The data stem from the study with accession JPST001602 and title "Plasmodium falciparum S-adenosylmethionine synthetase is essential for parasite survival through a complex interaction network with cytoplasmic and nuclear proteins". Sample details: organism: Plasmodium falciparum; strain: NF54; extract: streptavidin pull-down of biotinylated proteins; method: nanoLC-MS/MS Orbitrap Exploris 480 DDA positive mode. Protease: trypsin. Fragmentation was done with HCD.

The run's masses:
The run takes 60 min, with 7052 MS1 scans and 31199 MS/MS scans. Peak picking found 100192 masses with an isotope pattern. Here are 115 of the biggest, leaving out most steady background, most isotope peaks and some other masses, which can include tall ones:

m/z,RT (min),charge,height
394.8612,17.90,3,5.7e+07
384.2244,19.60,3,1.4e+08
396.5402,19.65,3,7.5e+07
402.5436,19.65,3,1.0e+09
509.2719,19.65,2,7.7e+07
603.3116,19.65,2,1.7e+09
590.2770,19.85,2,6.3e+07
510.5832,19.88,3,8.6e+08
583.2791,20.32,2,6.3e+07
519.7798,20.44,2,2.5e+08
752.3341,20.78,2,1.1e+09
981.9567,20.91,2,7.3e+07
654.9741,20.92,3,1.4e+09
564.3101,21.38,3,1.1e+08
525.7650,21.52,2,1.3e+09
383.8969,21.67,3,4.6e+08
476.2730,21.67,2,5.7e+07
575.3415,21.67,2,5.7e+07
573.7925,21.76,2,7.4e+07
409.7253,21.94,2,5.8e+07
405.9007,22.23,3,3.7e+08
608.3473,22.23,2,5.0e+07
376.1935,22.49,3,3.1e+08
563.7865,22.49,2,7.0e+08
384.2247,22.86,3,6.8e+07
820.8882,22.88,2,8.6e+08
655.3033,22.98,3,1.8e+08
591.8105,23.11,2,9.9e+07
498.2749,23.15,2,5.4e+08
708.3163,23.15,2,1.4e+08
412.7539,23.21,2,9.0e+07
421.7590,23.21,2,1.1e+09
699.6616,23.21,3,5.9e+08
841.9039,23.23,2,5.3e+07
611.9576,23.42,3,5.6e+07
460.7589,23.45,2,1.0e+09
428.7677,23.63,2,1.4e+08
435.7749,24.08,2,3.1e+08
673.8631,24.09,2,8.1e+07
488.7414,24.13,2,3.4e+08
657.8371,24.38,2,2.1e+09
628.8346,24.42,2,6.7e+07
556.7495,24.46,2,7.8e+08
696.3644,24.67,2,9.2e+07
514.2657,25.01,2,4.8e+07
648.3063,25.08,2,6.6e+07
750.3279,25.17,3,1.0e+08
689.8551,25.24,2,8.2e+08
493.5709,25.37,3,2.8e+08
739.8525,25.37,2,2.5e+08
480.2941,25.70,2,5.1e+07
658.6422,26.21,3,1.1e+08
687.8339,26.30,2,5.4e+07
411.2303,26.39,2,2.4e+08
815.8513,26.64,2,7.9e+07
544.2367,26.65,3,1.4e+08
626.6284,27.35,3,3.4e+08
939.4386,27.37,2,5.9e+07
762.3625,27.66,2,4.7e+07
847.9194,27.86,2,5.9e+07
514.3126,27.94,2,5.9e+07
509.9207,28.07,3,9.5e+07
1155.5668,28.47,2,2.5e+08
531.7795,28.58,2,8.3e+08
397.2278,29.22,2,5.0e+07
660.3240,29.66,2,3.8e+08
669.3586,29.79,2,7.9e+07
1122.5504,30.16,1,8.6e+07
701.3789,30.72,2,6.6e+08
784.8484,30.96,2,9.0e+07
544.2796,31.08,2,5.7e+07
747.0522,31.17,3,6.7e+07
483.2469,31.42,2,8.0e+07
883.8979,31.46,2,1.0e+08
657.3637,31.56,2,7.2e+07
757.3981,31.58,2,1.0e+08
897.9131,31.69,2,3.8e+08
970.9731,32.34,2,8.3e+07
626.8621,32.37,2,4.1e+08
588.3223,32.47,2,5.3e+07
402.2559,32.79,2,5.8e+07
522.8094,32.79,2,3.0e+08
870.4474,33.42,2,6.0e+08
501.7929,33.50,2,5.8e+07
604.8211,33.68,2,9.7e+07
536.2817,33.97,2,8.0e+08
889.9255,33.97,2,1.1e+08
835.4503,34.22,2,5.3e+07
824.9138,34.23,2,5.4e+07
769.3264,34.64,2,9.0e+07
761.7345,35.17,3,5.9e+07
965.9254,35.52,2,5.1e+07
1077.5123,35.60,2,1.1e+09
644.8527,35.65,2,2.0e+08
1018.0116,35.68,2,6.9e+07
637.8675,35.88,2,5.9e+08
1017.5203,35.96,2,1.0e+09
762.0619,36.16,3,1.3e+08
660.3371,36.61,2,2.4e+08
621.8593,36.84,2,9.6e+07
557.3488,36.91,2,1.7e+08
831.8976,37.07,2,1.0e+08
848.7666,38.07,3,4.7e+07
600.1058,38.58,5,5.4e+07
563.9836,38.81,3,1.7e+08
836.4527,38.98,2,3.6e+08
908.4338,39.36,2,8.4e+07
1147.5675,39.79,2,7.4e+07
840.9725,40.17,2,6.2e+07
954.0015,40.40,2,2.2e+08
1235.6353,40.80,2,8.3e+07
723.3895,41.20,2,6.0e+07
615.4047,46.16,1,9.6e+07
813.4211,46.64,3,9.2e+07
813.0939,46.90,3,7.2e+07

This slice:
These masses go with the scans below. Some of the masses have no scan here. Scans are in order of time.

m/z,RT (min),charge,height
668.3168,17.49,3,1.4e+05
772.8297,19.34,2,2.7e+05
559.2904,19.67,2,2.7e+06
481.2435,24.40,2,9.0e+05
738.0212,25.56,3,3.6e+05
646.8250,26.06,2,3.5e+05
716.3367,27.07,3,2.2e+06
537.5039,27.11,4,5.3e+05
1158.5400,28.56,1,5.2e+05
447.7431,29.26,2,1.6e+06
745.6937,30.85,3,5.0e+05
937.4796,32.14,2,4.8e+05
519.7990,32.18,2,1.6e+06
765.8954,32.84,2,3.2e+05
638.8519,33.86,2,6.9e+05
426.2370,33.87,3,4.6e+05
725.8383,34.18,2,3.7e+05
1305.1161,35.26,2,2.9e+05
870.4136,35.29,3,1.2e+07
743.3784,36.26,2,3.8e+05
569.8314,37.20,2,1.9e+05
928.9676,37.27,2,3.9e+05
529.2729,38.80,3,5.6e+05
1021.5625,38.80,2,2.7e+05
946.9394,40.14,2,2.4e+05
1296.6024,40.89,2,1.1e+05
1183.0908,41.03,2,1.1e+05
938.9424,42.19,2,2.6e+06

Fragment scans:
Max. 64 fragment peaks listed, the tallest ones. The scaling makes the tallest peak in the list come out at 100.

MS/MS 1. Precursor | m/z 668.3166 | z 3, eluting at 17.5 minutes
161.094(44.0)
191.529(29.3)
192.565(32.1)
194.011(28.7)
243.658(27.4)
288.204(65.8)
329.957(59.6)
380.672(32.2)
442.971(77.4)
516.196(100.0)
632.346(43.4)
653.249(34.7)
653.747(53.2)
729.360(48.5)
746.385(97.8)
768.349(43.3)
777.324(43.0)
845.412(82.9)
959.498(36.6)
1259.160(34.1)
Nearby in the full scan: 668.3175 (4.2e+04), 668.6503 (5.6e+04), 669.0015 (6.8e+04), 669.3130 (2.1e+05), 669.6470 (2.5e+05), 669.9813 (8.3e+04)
Interpretation: QQTHANNYSNVNTQDIR (very likely, 90%)
Fragment matches: y2 (288.204) | y5 (632.346) | y6-17 (729.360) | y6 (746.385) | b7-17 (777.324) | y8 (959.498)

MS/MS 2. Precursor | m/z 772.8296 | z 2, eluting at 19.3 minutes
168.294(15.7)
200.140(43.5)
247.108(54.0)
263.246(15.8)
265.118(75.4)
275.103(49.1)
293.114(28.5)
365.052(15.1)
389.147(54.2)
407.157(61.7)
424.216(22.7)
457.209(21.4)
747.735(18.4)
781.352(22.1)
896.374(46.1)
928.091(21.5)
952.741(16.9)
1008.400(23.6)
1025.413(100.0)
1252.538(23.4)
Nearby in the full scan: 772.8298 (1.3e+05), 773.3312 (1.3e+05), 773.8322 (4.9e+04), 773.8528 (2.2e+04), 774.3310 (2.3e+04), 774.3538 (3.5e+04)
Interpretation: EYNIEDNENNYK (near certain, 99%)
Fragment matches: a2 (265.118) | b2-18 (275.103) | b2 (293.114) | b3-18 (389.147) | b3 (407.157) | y3 (424.216) | y6 (781.352) | y7 (896.374) | y8-17 (1008.400) | y8 (1025.413) | y10 (1252.538)

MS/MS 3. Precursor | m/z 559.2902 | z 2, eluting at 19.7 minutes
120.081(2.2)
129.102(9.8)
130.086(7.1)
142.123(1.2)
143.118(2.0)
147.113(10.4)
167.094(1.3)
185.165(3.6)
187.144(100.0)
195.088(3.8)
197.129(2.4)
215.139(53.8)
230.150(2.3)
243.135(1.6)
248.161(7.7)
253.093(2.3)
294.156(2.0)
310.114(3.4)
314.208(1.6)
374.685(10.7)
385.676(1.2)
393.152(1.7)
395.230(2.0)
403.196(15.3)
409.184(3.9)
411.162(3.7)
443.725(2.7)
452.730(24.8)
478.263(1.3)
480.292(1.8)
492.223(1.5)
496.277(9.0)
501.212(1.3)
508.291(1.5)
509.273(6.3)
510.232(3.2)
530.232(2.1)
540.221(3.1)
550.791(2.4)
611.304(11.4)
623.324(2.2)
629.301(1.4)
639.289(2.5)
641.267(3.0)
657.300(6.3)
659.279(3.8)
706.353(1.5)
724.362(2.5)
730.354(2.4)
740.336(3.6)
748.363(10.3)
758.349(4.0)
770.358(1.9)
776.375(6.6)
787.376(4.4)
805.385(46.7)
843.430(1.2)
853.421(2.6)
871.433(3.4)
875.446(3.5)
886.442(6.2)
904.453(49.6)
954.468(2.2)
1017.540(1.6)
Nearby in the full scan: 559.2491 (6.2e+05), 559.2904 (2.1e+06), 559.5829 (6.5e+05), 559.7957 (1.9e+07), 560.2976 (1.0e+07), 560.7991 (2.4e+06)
Interpretation: EIVGDNTIEK (toss-up, 55%); or something unlisted (toss-up, 45%)
Fragment matches: y1-18 (129.102) | y1-17 (130.086) | y1 (147.113) | a2 (215.139) | b2 (243.135) | y5-17^2 (294.156) | a3 (314.208) | y7 (776.375) | y8 (875.446)

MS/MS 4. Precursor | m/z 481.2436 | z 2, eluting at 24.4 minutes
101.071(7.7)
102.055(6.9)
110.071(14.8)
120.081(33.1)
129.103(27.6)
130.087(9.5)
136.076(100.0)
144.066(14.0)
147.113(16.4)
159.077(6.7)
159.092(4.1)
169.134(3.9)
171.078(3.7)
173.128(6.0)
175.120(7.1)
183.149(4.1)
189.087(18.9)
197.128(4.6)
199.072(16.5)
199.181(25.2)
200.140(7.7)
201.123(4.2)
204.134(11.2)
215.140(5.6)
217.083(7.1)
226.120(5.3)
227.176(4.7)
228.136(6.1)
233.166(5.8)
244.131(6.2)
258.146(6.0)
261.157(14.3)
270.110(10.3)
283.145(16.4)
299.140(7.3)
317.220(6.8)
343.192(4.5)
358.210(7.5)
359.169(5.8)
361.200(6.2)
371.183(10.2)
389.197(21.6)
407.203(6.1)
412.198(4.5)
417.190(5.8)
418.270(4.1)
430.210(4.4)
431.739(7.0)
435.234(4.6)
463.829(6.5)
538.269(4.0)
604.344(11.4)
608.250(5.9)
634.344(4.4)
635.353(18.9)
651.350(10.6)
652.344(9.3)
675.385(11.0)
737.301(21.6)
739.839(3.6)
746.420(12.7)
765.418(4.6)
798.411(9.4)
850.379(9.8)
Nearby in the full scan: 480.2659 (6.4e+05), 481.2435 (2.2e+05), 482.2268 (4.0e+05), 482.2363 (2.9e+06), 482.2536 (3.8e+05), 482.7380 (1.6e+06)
Interpretation: YFLNYNK (very likely, 95%)
Fragment matches: F immonium (120.081) | y1-18 (129.103) | y1-17 (130.087) | Y immonium (136.076) | y1 (147.113) | y2-17 (244.131) | y2 (261.157) | a2 (283.145) | b4 (538.269) | y5 (651.350) | y6 (798.411)

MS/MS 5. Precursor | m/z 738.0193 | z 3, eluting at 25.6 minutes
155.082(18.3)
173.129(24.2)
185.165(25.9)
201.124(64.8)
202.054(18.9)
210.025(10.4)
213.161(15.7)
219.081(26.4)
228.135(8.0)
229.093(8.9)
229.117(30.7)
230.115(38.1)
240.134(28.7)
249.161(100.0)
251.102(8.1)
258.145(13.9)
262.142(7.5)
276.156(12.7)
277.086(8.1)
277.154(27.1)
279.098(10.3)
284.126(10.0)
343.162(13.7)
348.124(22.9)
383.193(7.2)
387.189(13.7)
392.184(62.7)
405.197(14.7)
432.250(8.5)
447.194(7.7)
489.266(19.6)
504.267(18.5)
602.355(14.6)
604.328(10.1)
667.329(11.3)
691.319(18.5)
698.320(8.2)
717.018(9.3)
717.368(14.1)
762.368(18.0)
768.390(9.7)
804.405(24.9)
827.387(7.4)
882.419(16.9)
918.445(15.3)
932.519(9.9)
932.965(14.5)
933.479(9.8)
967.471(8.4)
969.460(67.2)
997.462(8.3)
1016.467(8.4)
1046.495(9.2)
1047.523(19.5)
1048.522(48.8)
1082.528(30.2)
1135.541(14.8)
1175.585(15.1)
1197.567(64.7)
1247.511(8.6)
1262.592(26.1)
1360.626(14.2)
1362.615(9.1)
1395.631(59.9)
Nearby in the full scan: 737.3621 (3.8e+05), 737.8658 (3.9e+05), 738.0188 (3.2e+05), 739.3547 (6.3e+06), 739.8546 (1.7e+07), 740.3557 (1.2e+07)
Interpretation: AM[Oxidation]EVIEKPSEDYSDIGGLDK (near certain, 99%)
Fragment matches: b2-64 (155.082) | b2 (219.081) | y2 (262.142) | b3-64 (284.126) | b3 (348.124) | b4-64 (383.193) | y4 (432.250) | b4 (447.194) | y5 (489.266) | y6 (602.355) | y13^2 (698.320) | y7 (717.368) | y14^2 (762.368) | y8 (804.405) | y17^2 (932.965) | y9 (967.471) | y13 (1395.631)

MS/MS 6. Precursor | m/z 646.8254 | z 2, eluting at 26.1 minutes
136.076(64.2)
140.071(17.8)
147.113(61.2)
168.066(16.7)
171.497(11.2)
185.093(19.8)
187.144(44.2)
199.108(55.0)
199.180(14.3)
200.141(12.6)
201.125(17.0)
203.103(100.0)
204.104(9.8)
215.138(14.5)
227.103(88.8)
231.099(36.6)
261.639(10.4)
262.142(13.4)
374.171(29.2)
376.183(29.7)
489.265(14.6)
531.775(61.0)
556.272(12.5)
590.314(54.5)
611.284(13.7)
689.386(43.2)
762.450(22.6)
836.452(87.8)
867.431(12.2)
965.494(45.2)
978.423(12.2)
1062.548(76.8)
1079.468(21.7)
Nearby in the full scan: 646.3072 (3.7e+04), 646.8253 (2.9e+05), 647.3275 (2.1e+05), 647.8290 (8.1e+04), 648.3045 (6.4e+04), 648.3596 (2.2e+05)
Interpretation: TEPEFVTINDK (near certain, 99%)
Fragment matches: y1 (147.113) | TI-28 internal (187.144) | EP-28 internal (199.108) | VT internal (201.125) | a2 (203.103) | TI internal (215.138) | EP internal (227.103) | b2 (231.099) | y2 (262.142) | PEF internal (374.171) | y3 (376.183) | y4 (489.265) | y9^2 (531.775) | y5 (590.314) | y6 (689.386) | y7 (836.452) | y8 (965.494) | y9 (1062.548)

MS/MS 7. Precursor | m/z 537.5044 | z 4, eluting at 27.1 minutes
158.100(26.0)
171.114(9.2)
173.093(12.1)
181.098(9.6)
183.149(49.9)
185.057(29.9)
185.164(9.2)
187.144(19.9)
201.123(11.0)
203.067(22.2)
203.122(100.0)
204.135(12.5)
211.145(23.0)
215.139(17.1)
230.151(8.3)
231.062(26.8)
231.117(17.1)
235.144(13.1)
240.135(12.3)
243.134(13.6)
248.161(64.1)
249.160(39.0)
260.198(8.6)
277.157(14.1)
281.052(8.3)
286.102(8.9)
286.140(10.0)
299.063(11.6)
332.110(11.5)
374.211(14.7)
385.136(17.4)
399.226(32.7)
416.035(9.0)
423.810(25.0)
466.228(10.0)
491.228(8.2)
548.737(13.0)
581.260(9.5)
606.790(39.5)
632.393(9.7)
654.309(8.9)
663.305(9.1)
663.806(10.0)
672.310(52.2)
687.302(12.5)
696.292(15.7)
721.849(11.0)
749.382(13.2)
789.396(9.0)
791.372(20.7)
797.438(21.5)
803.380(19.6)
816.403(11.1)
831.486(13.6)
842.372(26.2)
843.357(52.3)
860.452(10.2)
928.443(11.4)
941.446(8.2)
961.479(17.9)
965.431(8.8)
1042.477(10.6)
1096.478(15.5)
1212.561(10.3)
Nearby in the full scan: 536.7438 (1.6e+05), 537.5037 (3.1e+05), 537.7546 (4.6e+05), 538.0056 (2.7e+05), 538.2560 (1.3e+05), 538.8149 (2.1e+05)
Interpretation: DDTPIYVMGINHHQYDTK (near certain, 99%)
Fragment matches: y3-18^2 (173.093) | a2 (203.067) | y2-18 (230.151) | b2 (231.062) | y2 (248.161) | b3 (332.110) | PIY internal (374.211) | y10^2 (606.790) | y5 (654.309) | y11-18^2 (663.305) | y11-17^2 (663.806) | y11^2 (672.310) | b6-18 (687.302) | y12^2 (721.849) | y6 (791.372) | y13^2 (803.380) | y7 (928.443) | y8 (1042.477) | y10 (1212.561)

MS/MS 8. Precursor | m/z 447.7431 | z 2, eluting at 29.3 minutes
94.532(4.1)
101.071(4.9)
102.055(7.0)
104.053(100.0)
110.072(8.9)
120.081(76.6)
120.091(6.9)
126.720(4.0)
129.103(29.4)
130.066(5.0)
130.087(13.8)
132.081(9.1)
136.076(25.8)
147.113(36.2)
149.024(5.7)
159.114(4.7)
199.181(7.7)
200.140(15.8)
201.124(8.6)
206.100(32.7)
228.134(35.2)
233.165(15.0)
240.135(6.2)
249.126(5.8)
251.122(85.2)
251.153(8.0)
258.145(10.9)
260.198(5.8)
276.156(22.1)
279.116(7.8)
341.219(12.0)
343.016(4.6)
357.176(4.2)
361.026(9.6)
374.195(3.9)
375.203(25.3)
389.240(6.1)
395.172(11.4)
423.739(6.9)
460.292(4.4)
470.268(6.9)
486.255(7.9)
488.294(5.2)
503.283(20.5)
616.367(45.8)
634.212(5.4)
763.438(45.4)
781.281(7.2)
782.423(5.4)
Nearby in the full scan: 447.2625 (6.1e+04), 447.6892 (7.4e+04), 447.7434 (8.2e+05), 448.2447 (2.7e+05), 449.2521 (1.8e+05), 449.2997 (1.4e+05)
Interpretation: MFLNIEK (near certain, 98%)
Fragment matches: E immonium (102.055) | M immonium (104.053) | F immonium (120.081) | y1-18 (129.103) | y1-17 (130.087) | y1 (147.113) | LN-28 internal (200.140) | LN internal (228.134) | a2 (251.122) | y2-18 (258.145) | y2 (276.156) | b2 (279.116) | LNI internal (341.219) | NIE internal (357.176) | FLN internal (375.203) | y3 (389.240) | y4-17 (486.255) | y4 (503.283) | y5 (616.367) | y6 (763.438)

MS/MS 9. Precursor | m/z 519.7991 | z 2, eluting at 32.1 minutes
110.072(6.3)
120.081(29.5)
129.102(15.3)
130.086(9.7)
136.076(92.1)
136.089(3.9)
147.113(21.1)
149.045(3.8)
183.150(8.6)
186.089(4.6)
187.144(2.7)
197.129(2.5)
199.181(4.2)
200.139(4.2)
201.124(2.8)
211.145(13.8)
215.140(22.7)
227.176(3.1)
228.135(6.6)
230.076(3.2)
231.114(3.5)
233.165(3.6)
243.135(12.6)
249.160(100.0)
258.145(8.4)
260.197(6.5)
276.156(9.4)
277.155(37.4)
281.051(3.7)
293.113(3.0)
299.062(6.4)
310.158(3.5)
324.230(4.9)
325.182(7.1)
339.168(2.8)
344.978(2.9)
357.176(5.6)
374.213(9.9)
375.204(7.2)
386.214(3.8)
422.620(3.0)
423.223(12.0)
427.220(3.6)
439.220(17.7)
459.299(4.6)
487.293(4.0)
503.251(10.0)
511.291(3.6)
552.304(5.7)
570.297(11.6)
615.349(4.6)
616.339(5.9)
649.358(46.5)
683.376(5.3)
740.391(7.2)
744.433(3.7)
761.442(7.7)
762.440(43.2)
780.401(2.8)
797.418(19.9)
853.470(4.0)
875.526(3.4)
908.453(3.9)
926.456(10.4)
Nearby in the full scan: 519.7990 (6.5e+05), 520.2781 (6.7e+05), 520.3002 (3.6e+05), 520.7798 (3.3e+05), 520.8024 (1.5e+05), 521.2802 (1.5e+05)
Interpretation: YILPLYEK (near certain, 99%)
Fragment matches: y1-18 (129.102) | y1-17 (130.086) | Y immonium (136.076) | y1 (147.113) | LP-28 internal (183.150) | IL-28 internal (199.181) | LP internal (211.145) | IL internal (227.176) | a2 (249.160) | y2-18 (258.145) | y2 (276.156) | b2 (277.155) | YE internal (293.113) | ILP internal (324.230) | y5^2 (325.182) | y3 (439.220) | a4 (459.299) | b4 (487.293) | PLYE internal (503.251) | y4 (552.304) | y5 (649.358) | y6-18 (744.433) | y6 (762.440) | y7 (875.526)
Probably mixed in: LENLFFEK, charge 2, m/z 520.28; its peaks: b2 (243.135) | b3 (357.176) | y3 (423.223) | y4 (570.297) | y5 (683.376) | y6 (797.418)

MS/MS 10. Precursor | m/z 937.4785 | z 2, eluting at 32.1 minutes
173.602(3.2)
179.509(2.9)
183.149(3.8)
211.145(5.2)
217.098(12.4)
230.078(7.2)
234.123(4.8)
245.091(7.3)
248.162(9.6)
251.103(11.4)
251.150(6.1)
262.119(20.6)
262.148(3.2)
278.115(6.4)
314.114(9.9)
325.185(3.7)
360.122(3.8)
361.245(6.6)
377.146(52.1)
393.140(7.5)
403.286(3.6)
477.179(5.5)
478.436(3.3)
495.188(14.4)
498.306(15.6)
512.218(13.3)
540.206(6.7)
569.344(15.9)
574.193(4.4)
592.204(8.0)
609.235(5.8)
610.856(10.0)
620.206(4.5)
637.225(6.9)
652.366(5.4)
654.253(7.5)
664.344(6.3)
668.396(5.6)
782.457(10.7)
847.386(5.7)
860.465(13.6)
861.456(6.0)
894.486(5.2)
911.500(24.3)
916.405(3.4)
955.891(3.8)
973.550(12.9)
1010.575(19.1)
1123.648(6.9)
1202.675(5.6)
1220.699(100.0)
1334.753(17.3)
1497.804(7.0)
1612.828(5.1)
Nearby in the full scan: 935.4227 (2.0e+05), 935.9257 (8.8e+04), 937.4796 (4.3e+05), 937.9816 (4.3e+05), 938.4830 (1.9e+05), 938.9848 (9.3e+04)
Interpretation: FNDYNPLVENVAHITK (near certain, 99%)
Fragment matches: PL-28 internal (183.149) | PL internal (211.145) | ND internal (230.078) | a2 (234.123) | b2-17 (245.091) | y2 (248.162) | HI internal (251.150) | b2 (262.119) | YN internal (278.115) | NPL internal (325.185) | b3-17 (360.122) | y3 (361.245) | b3 (377.146) | NDY internal (393.140) | y4 (498.306) | a4 (512.218) | b4 (540.206) | y5 (569.344) | y11^2 (610.856) | b5-17 (637.225) | PLVENV internal (652.366) | b5 (654.253) | y7 (782.457) | y8 (911.500) | y9 (1010.575) | y10 (1123.648) | y11-18 (1202.675) | y11 (1220.699) | y12 (1334.753) | y13 (1497.804) | y14 (1612.828)

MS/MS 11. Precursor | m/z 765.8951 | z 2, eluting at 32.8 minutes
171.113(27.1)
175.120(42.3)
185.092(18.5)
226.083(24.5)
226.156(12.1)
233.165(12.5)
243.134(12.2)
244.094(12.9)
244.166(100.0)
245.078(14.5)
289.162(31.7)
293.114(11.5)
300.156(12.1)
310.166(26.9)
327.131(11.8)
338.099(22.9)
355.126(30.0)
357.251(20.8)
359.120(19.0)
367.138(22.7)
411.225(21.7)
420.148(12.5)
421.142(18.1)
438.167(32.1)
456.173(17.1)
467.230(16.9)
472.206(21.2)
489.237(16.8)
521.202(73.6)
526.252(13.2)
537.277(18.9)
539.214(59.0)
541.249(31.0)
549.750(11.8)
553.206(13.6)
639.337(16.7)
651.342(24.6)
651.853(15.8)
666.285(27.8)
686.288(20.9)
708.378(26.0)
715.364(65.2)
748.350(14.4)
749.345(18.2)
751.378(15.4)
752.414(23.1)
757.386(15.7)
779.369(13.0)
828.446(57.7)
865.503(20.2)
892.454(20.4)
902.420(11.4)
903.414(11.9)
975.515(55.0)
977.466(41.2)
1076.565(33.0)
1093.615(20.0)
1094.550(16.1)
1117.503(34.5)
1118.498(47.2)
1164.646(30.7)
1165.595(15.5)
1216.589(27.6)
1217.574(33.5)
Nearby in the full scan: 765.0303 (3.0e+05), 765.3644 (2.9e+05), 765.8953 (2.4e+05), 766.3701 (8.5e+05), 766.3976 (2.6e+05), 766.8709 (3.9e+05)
Interpretation: N[Deamidated]NHADLILLDTYK (toss-up, 60%); or NN[Deamidated]HADLILLDTYK (long shot, 30%)
Fragment matches, taking the likeliest candidate: ADL internal (300.156) | b3 (367.138) | y3 (411.225) | b4-17 (421.142) | y4 (526.252) | b5 (553.206) | y5 (639.337) | b6 (666.285) | y12^2 (708.378) | a7 (751.378) | y6 (752.414) | parent-17^2 (757.386) | b7 (779.369) | y7 (865.503) | b8 (892.454) | y9 (1093.615) | y10 (1164.646)

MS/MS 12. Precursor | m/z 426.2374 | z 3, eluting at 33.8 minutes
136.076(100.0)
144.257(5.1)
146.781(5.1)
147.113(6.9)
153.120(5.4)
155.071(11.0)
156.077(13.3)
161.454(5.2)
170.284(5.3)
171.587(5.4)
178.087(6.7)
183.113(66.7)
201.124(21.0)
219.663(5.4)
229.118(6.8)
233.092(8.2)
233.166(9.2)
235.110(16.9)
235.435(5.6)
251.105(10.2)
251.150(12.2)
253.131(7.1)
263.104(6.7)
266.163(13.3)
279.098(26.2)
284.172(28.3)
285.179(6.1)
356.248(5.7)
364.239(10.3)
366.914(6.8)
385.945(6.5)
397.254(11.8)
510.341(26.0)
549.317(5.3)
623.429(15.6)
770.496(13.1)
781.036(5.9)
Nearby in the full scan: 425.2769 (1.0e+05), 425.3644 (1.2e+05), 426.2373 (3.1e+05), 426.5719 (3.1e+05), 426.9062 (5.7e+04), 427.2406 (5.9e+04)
Interpretation: EVYDFILLHK (near certain, 99%)
Fragment matches: Y immonium (136.076) | y1 (147.113) | a2 (201.124) | b2 (229.118) | DF-28 internal (235.110) | YD-28 internal (251.105) | LH internal (251.150) | DF internal (263.104) | y2-18 (266.163) | YD internal (279.098) | y2 (284.172) | y3 (397.254) | y4 (510.341) | y5 (623.429) | y6 (770.496)

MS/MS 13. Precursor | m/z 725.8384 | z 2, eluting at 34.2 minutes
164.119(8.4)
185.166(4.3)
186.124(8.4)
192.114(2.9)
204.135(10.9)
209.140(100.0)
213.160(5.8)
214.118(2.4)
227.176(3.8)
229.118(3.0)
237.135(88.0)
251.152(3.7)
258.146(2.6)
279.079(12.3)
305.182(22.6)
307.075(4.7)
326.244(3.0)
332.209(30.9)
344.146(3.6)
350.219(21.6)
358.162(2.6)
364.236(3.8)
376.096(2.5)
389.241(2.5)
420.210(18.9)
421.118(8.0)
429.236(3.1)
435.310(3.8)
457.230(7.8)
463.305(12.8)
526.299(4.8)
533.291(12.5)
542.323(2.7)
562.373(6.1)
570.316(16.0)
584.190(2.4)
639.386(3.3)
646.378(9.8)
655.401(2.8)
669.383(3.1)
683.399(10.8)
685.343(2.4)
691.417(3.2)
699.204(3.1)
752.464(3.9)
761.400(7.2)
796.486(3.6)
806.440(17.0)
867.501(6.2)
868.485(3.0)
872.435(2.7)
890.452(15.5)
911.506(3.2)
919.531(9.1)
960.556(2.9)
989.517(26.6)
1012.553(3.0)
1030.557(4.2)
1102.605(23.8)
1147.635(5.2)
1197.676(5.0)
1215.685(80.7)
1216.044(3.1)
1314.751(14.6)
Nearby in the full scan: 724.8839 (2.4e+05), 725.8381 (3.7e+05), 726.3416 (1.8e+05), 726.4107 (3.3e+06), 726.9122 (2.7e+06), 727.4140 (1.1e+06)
Interpretation: C[Pyro-carbamidomethyl]YNYDLLHIEK (toss-up, 40%); or something unlisted (toss-up, 60%)
Fragment matches: y2-18 (258.146) | a2 (279.079) | b2 (307.075) | y3 (389.241) | b3 (421.118) | y4 (526.299) | b4 (584.190) | y5 (639.386) | b5 (699.204) | y6 (752.464) | y7 (867.501) | y8-18 (1012.553) | y8 (1030.557)

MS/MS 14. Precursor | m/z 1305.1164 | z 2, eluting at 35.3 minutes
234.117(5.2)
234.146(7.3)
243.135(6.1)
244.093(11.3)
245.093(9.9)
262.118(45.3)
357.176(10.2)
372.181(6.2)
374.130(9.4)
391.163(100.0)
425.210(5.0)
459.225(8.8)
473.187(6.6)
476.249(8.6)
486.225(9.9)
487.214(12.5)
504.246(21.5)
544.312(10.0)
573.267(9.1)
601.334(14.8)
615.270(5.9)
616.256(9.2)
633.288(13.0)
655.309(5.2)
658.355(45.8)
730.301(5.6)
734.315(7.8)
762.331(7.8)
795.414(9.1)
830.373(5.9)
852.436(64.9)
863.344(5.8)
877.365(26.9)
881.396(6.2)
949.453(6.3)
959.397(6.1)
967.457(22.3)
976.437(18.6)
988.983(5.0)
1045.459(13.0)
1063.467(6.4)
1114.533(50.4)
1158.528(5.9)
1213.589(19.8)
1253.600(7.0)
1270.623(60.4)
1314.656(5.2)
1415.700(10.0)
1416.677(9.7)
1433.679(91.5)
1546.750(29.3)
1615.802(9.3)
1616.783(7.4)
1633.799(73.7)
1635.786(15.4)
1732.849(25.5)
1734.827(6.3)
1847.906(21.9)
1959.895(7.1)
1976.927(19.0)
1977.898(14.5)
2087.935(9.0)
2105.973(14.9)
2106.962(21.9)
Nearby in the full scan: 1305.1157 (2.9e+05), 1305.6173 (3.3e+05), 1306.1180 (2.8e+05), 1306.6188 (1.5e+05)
Interpretation: FNEIEEDVSIYGVFDGHGGPNVSK (near certain, 99%)
Fragment matches: y2 (234.146) | EI internal (243.135) | NE internal (244.093) | b2-17 (245.093) | b2 (262.118) | NEI internal (357.176) | EIE internal (372.181) | b3-17 (374.130) | b3 (391.163) | EEDV internal (473.187) | a4 (476.249) | b4-18 (486.225) | b4-17 (487.214) | b4 (504.246) | y5 (544.312) | y6 (601.334) | b5-18 (615.270) | b5-17 (616.256) | b5 (633.288) | y7 (658.355) | b6 (762.331) | y8 (795.414) | y9 (852.436) | b7 (877.365) | y10-18 (949.453) | b8-17 (959.397) | y10 (967.457) | b8 (976.437) | y19^2 (988.983) | b9-18 (1045.459) | b9 (1063.467) | y11 (1114.533) | b10-18 (1158.528) | y12 (1213.589) | y13-17 (1253.600) | y13 (1270.623) | y14-17 (1416.677) | y14 (1433.679) | y15 (1546.750) | y16-18 (1615.802) | y16-17 (1616.783) | y16 (1633.799) | y17 (1732.849) | y18 (1847.906) | y19-17 (1959.895) | y19 (1976.927) | y20-18 (2087.935) | y20 (2105.973) | y20 13C (2106.962)

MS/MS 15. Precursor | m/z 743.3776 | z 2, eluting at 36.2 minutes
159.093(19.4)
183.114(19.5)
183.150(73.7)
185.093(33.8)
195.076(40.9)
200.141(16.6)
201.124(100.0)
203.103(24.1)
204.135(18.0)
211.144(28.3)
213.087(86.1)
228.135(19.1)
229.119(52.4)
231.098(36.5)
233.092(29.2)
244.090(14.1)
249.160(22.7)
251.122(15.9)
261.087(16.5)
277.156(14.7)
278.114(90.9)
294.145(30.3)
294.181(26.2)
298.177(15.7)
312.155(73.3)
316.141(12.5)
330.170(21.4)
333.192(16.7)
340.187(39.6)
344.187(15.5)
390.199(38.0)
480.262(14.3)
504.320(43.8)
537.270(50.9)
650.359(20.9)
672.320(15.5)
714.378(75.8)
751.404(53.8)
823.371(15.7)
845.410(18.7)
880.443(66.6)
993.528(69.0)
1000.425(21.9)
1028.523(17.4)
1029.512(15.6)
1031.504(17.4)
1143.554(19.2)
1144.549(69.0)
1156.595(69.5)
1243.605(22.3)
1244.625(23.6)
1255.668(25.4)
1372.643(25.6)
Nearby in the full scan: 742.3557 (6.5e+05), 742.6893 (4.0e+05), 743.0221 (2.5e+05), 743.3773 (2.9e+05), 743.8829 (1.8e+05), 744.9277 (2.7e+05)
Interpretation: ETVYLETLFNEK (near certain, 99%)
Fragment matches: a2 (203.103) | b2-18 (213.087) | b2 (231.098) | b3-18 (312.155) | b3 (330.170) | y3 (390.199) | y4 (537.270) | y5 (650.359) | y6 (751.404) | y7 (880.443) | y8 (993.528) | y9 (1156.595) | y10 (1255.668)

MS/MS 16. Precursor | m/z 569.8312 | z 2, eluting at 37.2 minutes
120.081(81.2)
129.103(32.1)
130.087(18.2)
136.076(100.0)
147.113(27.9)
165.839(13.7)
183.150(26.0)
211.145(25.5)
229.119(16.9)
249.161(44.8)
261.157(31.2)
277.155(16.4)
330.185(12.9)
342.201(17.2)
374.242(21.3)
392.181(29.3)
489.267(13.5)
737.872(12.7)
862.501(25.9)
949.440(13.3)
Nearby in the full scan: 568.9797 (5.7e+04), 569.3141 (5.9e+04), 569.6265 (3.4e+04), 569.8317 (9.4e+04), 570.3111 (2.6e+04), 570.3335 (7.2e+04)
Interpretation: LYDILFINK (near certain, 98%)
Fragment matches: F immonium (120.081) | y1-18 (129.103) | y1-17 (130.087) | Y immonium (136.076) | y1 (147.113) | DI internal (229.119) | a2 (249.161) | y2 (261.157) | b2 (277.155) | DIL internal (342.201) | y3 (374.242) | b3 (392.181) | y7 (862.501)

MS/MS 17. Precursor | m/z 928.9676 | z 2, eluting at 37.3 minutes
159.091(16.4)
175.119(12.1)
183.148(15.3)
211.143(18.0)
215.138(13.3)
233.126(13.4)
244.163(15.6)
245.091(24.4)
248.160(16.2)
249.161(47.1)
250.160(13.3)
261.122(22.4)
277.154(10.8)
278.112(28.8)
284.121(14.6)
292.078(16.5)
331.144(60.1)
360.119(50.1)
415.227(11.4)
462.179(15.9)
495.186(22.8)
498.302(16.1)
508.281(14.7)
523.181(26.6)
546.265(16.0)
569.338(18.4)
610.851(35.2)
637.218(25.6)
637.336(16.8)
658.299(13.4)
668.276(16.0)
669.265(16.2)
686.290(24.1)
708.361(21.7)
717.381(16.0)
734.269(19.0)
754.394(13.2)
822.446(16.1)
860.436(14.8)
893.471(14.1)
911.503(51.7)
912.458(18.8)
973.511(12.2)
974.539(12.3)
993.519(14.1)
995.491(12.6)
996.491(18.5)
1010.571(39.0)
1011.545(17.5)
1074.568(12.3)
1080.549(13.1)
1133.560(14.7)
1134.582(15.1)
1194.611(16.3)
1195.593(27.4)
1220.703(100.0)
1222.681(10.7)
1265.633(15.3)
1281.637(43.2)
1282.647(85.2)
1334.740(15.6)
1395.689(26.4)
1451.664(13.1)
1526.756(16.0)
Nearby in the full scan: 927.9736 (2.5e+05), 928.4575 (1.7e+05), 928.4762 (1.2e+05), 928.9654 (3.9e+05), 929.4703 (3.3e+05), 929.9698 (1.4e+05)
Against scan 10, this peptide measures about 17.02 Da lighter. Recurring here: scan 10's y2, y4, y5, y8, y9, y11, y11^2 and y12. Shifted by that mass: that scan's b2 to 245.091, b3 to 360.119, b4 to 523.181, b5 to 637.218.
Interpretation: FN[Ammonia-loss]DYNPLVENVAHITK (likely, 75%); or something unlisted (long shot, 25%)
Fragment matches: b2 (245.091) | y2 (248.160) | b3 (360.119) | a4 (495.186) | y4 (498.302) | b4 (523.181) | y5 (569.338) | y11^2 (610.851) | b5 (637.218) | b6 (734.269) | y8-18 (893.471) | y8 (911.503) | y9-17 (993.519) | y9 (1010.571) | y11 (1220.703) | y12 (1334.740)

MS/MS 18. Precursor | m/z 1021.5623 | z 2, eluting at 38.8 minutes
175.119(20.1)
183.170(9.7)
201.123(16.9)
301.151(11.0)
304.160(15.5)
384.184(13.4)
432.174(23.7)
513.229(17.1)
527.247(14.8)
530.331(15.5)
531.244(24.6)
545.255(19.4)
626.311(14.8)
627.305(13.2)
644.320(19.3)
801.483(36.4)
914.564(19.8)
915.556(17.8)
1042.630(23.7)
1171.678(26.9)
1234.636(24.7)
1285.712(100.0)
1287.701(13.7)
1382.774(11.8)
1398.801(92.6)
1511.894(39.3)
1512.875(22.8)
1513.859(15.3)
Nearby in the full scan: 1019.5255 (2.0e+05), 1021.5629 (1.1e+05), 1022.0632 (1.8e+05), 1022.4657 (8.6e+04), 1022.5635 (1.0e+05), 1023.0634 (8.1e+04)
Interpretation: VSNTEIINEQITGILIER (near certain, 99%)
Fragment matches: y1 (175.119) | b3 (301.151) | y2 (304.160) | b4-18 (384.184) | SNTE internal (432.174) | b5-18 (513.229) | y4 (530.331) | b5 (531.244) | b6-18 (626.311) | b6-17 (627.305) | b6 (644.320) | y7 (801.483) | y8 (914.564) | y9 (1042.630) | y10 (1171.678) | y11 (1285.712) | y12 (1398.801) | y13 (1511.894)

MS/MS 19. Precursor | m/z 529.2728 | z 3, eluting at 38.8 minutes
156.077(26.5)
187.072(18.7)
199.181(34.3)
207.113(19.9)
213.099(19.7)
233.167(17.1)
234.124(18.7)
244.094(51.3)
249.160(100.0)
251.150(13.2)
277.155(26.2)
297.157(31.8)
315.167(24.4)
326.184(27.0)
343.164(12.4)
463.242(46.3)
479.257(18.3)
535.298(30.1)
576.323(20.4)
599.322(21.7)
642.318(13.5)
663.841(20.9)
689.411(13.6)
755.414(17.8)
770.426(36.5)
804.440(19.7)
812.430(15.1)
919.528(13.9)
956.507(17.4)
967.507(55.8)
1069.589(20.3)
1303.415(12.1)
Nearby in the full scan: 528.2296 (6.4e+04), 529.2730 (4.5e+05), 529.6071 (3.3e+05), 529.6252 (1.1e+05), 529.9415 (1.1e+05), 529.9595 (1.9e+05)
Interpretation: IYADGVYDLLHLGH (near certain, 99%)
Fragment matches: y1 (156.077) | AD internal (187.072) | y2 (213.099) | ADG internal (244.094) | a2 (249.160) | LH internal (251.150) | b2 (277.155) | y3 (326.184) | ADGV internal (343.164) | y4 (463.242) | y5 (576.323) | y6 (689.411) | y7 (804.440) | y8 (967.507)

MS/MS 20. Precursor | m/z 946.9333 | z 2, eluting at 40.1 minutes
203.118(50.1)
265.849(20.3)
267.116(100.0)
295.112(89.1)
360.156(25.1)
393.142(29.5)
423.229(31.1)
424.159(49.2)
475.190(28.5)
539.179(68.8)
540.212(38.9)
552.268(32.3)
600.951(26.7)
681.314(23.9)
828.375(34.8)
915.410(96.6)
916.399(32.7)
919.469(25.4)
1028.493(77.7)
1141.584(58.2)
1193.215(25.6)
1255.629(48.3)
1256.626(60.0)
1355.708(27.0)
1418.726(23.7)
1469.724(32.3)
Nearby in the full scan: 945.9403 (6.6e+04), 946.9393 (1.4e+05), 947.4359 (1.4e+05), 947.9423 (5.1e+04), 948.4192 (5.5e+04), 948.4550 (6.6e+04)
Interpretation: M[Oxidation]FEDVNILSFEEFEK (near certain, 99%)
Fragment matches: a2 (267.116) | b2 (295.112) | b3-64 (360.156) | y3 (423.229) | b3 (424.159) | b4 (539.179) | y4 (552.268) | y5 (681.314) | y6 (828.375) | y7 (915.410) | y8 (1028.493) | y9 (1141.584) | y10 (1255.629) | y10 13C (1256.626) | y12 (1469.724)

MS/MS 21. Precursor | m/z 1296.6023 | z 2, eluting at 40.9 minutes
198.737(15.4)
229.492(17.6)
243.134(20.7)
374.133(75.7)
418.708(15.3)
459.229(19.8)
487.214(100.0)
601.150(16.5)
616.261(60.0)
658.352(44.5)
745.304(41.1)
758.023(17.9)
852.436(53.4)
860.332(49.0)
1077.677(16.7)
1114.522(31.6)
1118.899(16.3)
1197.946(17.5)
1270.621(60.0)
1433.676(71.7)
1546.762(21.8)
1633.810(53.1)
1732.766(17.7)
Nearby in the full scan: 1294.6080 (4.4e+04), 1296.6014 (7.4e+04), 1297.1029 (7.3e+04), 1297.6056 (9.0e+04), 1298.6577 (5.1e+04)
Relative to scan 14, the neutral mass is about 17.03 Da lighter. The peaks in common include scan 14's y7, y9, y11, y13, y14, y15 and y16. Shifted by that mass: that scan's b3 to 374.133, b4 to 487.214, b5 to 616.261, b6 to 745.304, b7 to 860.332.
Interpretation: FN[Ammonia-loss]EIEEDVSIYGVFDGHGGPNVSK (likely, 70%); or something unlisted (long shot, 30%)
Fragment matches: EI internal (243.134) | b3 (374.133) | b4 (487.214) | b5 (616.261) | y7 (658.352) | b6 (745.304) | y9 (852.436) | b7 (860.332) | y11 (1114.522) | y13 (1270.621) | y14 (1433.676) | y15 (1546.762) | y16 (1633.810)

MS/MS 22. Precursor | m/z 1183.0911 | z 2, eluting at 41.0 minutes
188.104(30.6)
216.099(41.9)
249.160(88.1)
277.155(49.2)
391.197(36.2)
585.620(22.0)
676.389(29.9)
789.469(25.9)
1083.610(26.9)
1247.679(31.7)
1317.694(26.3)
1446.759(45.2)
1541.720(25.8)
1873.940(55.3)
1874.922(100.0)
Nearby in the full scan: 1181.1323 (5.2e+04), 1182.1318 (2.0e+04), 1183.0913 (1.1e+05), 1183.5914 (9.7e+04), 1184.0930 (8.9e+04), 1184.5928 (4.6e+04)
Interpretation: YINTPSNEEAYFFISTEVIK (very likely, 90%)
Fragment matches: NT-28 internal (188.104) | NT internal (216.099) | a2 (249.160) | b2 (277.155) | b3 (391.197) | y6 (676.389) | y7 (789.469) | y9 (1083.610) | y11 (1317.694) | y12 (1446.759) | y16 (1873.940)

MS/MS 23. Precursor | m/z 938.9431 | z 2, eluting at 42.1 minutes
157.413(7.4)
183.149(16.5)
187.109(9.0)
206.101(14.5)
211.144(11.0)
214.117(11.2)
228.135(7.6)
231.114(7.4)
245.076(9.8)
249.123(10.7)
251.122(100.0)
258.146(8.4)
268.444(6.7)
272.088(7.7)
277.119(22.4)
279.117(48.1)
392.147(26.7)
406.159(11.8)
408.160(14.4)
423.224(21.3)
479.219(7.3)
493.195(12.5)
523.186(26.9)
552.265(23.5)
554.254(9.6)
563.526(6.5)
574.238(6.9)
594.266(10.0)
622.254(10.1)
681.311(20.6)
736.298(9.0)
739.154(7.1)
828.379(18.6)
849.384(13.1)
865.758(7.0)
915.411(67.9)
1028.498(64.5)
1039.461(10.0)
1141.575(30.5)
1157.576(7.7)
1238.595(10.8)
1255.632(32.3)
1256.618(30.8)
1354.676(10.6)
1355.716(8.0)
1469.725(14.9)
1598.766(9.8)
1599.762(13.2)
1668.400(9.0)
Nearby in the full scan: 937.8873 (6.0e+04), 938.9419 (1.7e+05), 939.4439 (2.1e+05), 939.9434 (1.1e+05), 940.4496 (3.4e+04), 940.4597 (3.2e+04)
Relative to scan 20, this peptide measures about 15.98 Da lighter. Shared peaks include scan 20's y4, y5, y6, y7, y8, y9, y10 and y12. Moved by the same mass: that scan's b4 to 523.186.
Interpretation: MFEDVNILSFEEFEK (near certain, 99%)
Fragment matches: VN internal (214.117) | NI internal (228.135) | ED internal (245.076) | FE-28 internal (249.123) | a2 (251.122) | y2-18 (258.146) | FE internal (277.119) | b2 (279.117) | FED internal (392.147) | FEE internal (406.159) | b3 (408.160) | y3 (423.224) | SFEE internal (493.195) | b4 (523.186) | y4 (552.265) | b5 (622.254) | y5 (681.311) | b6 (736.298) | y6 (828.379) | b7 (849.384) | y7 (915.411) | y8 (1028.498) | y9 (1141.575) | y10-17 (1238.595) | y10 (1255.632) | y11 (1354.676) | y12 (1469.725) | y13 (1598.766) | y13 13C (1599.762)

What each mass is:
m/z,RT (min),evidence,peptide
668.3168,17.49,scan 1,QQTHANNYSNVNTQDIR
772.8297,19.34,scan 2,EYNIEDNENNYK
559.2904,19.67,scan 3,EIVGDNTIEK (uncertain)
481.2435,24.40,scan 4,YFLNYNK
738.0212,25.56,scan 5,AM[Oxidation]EVIEKPSEDYSDIGGLDK
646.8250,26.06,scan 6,TEPEFVTINDK
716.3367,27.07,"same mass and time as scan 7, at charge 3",DDTPIYVMGINHHQYDTK
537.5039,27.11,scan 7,DDTPIYVMGINHHQYDTK
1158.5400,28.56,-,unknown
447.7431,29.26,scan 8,MFLNIEK
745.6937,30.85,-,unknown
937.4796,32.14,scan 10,FNDYNPLVENVAHITK
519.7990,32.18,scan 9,YILPLYEK
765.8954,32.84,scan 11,N[Deamidated]NHADLILLDTYK (site uncertain)
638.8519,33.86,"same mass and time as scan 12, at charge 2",EVYDFILLHK
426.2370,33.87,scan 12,EVYDFILLHK
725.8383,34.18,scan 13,C[Pyro-carbamidomethyl]YNYDLLHIEK (only a guess)
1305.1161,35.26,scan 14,FNEIEEDVSIYGVFDGHGGPNVSK
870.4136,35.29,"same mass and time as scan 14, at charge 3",FNEIEEDVSIYGVFDGHGGPNVSK
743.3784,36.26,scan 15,ETVYLETLFNEK
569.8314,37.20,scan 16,LYDILFINK
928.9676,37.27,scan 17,FN[Ammonia-loss]DYNPLVENVAHITK (uncertain)
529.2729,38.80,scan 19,IYADGVYDLLHLGH
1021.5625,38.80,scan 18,VSNTEIINEQITGILIER
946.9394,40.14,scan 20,M[Oxidation]FEDVNILSFEEFEK
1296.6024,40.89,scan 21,FN[Ammonia-loss]EIEEDVSIYGVFDGHGGPNVSK (uncertain)
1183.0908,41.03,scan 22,YINTPSNEEAYFFISTEVIK
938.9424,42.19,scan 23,MFEDVNILSFEEFEK